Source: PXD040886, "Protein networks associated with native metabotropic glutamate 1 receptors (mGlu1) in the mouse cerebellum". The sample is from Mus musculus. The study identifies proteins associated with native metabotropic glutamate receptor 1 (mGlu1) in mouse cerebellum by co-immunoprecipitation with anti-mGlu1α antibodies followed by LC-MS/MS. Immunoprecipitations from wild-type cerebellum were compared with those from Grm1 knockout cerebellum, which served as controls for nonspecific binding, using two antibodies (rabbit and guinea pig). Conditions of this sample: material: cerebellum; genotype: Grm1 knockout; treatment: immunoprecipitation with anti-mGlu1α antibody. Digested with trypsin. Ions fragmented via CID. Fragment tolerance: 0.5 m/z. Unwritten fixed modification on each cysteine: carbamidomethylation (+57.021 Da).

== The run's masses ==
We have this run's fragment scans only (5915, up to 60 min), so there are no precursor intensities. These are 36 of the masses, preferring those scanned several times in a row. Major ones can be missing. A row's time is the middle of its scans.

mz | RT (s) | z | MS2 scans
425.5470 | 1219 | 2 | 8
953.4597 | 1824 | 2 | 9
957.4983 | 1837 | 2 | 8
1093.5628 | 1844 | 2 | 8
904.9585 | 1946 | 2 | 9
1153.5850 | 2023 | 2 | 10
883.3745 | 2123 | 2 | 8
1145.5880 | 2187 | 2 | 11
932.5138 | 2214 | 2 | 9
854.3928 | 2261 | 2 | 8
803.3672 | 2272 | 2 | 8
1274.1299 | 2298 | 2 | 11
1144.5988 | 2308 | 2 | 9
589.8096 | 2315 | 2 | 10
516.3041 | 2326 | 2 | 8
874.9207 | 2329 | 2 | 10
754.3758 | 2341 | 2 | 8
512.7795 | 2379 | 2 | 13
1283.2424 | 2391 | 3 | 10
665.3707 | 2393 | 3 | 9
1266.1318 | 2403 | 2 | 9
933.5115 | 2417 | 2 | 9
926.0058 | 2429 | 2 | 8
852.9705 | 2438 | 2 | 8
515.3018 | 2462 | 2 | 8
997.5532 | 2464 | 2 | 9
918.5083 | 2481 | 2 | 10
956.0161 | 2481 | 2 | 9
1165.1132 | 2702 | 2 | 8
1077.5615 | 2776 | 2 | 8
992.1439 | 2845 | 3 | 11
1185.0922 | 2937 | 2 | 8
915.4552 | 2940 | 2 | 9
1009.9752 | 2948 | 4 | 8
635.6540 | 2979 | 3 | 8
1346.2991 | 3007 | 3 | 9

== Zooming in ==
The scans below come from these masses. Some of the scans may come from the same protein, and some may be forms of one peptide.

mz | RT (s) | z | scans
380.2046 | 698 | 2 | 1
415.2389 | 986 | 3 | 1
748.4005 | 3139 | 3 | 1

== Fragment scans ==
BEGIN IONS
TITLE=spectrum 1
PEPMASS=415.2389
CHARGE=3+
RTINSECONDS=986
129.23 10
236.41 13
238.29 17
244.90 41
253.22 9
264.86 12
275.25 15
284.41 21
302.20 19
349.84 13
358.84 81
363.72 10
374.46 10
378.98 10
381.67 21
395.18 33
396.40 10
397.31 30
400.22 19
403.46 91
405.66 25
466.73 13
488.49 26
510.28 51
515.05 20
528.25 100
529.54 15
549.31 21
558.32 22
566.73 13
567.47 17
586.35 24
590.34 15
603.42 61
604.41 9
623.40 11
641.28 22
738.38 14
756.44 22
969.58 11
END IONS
ID: EGDLIVEVNKK 0.90
Protein: Membrane-associated guanylate kinase, WW and PDZ domain-containing protein 1 (Magi1, Q6RHR9)
Fragment annotation: 275.25 [y_2], 488.49 [y_4], 244.90 [y_4^2+], 358.84 [y_6^2+], 529.54 [y_9^2+], 558.32 [y_10^2+], 302.20 [b_3], 528.25 [b_5], 264.86 [b_5^2+], 756.44 [b_7], 378.98 [b_7^2+], 969.58 [b_9], 349.84 [y_6-18^2+], 397.31 [b_4-18], 510.28 [b_5-18], 738.38 [b_7-18]

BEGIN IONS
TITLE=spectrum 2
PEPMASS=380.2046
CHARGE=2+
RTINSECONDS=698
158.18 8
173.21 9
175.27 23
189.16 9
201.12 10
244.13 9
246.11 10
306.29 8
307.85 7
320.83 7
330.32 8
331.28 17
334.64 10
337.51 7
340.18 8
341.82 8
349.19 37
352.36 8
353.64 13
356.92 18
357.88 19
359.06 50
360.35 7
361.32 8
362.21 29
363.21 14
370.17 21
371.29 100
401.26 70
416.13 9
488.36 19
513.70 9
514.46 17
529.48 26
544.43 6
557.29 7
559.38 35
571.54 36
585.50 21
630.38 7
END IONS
ID: EAAELAR 0.85; alternatively EAEALAR 0.10
Protein: Carnosine synthase 1 (Carns1, Q6ZPS2)
Fragment annotation (best match): 175.27 [y_1], 246.11 [y_2], 359.06 [y_3], 488.36 [y_4], 559.38 [y_5], 630.38 [y_6], 201.12 [b_2], 401.26 [b_4], 514.46 [b_5], 585.50 [b_6], 158.18 [y_1-17], 173.21 [a_2], 244.13 [a_3], 557.29 [a_6], 371.29 [precursor-18^2+]

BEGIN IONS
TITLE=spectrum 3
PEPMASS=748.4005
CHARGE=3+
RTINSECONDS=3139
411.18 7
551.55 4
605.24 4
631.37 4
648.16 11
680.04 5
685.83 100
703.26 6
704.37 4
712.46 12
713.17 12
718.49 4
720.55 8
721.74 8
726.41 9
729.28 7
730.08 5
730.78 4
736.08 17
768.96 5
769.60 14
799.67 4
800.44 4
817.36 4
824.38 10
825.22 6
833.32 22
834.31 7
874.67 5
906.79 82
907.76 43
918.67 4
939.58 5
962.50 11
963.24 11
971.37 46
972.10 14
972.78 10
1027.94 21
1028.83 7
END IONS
ID: unassigned

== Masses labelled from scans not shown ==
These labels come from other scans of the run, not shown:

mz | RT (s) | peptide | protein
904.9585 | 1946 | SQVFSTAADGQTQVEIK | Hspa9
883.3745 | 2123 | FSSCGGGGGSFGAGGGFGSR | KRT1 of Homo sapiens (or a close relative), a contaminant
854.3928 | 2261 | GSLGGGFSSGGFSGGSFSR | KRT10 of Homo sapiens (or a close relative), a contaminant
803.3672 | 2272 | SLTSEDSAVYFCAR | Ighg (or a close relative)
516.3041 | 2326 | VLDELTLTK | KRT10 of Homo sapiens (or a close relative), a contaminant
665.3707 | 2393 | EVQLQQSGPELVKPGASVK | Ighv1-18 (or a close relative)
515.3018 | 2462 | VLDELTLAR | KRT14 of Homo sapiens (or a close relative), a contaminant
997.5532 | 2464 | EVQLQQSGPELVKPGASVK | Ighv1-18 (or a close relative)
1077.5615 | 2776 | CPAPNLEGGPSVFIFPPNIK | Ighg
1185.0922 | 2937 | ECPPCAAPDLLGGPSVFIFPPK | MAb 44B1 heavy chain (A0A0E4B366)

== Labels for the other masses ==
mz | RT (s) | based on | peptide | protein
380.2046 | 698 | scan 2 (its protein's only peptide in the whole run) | EAAELAR | Carns1 (rests on one peptide)
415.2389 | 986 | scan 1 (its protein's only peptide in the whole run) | EGDLIVEVNKK | Magi1 (rests on one peptide)
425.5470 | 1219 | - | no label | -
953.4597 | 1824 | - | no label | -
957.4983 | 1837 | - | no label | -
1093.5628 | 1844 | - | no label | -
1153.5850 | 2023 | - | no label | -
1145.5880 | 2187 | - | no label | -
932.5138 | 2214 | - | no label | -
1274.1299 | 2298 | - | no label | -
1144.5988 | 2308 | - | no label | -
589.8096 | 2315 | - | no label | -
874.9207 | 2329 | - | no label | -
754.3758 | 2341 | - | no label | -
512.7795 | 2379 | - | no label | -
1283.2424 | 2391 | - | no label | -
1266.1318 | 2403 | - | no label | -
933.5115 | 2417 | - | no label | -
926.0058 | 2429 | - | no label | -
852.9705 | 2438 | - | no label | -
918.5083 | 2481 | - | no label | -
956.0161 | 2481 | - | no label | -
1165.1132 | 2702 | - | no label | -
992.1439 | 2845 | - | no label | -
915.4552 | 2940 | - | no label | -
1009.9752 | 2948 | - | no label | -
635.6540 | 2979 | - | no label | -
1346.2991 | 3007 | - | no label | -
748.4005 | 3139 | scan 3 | no label | -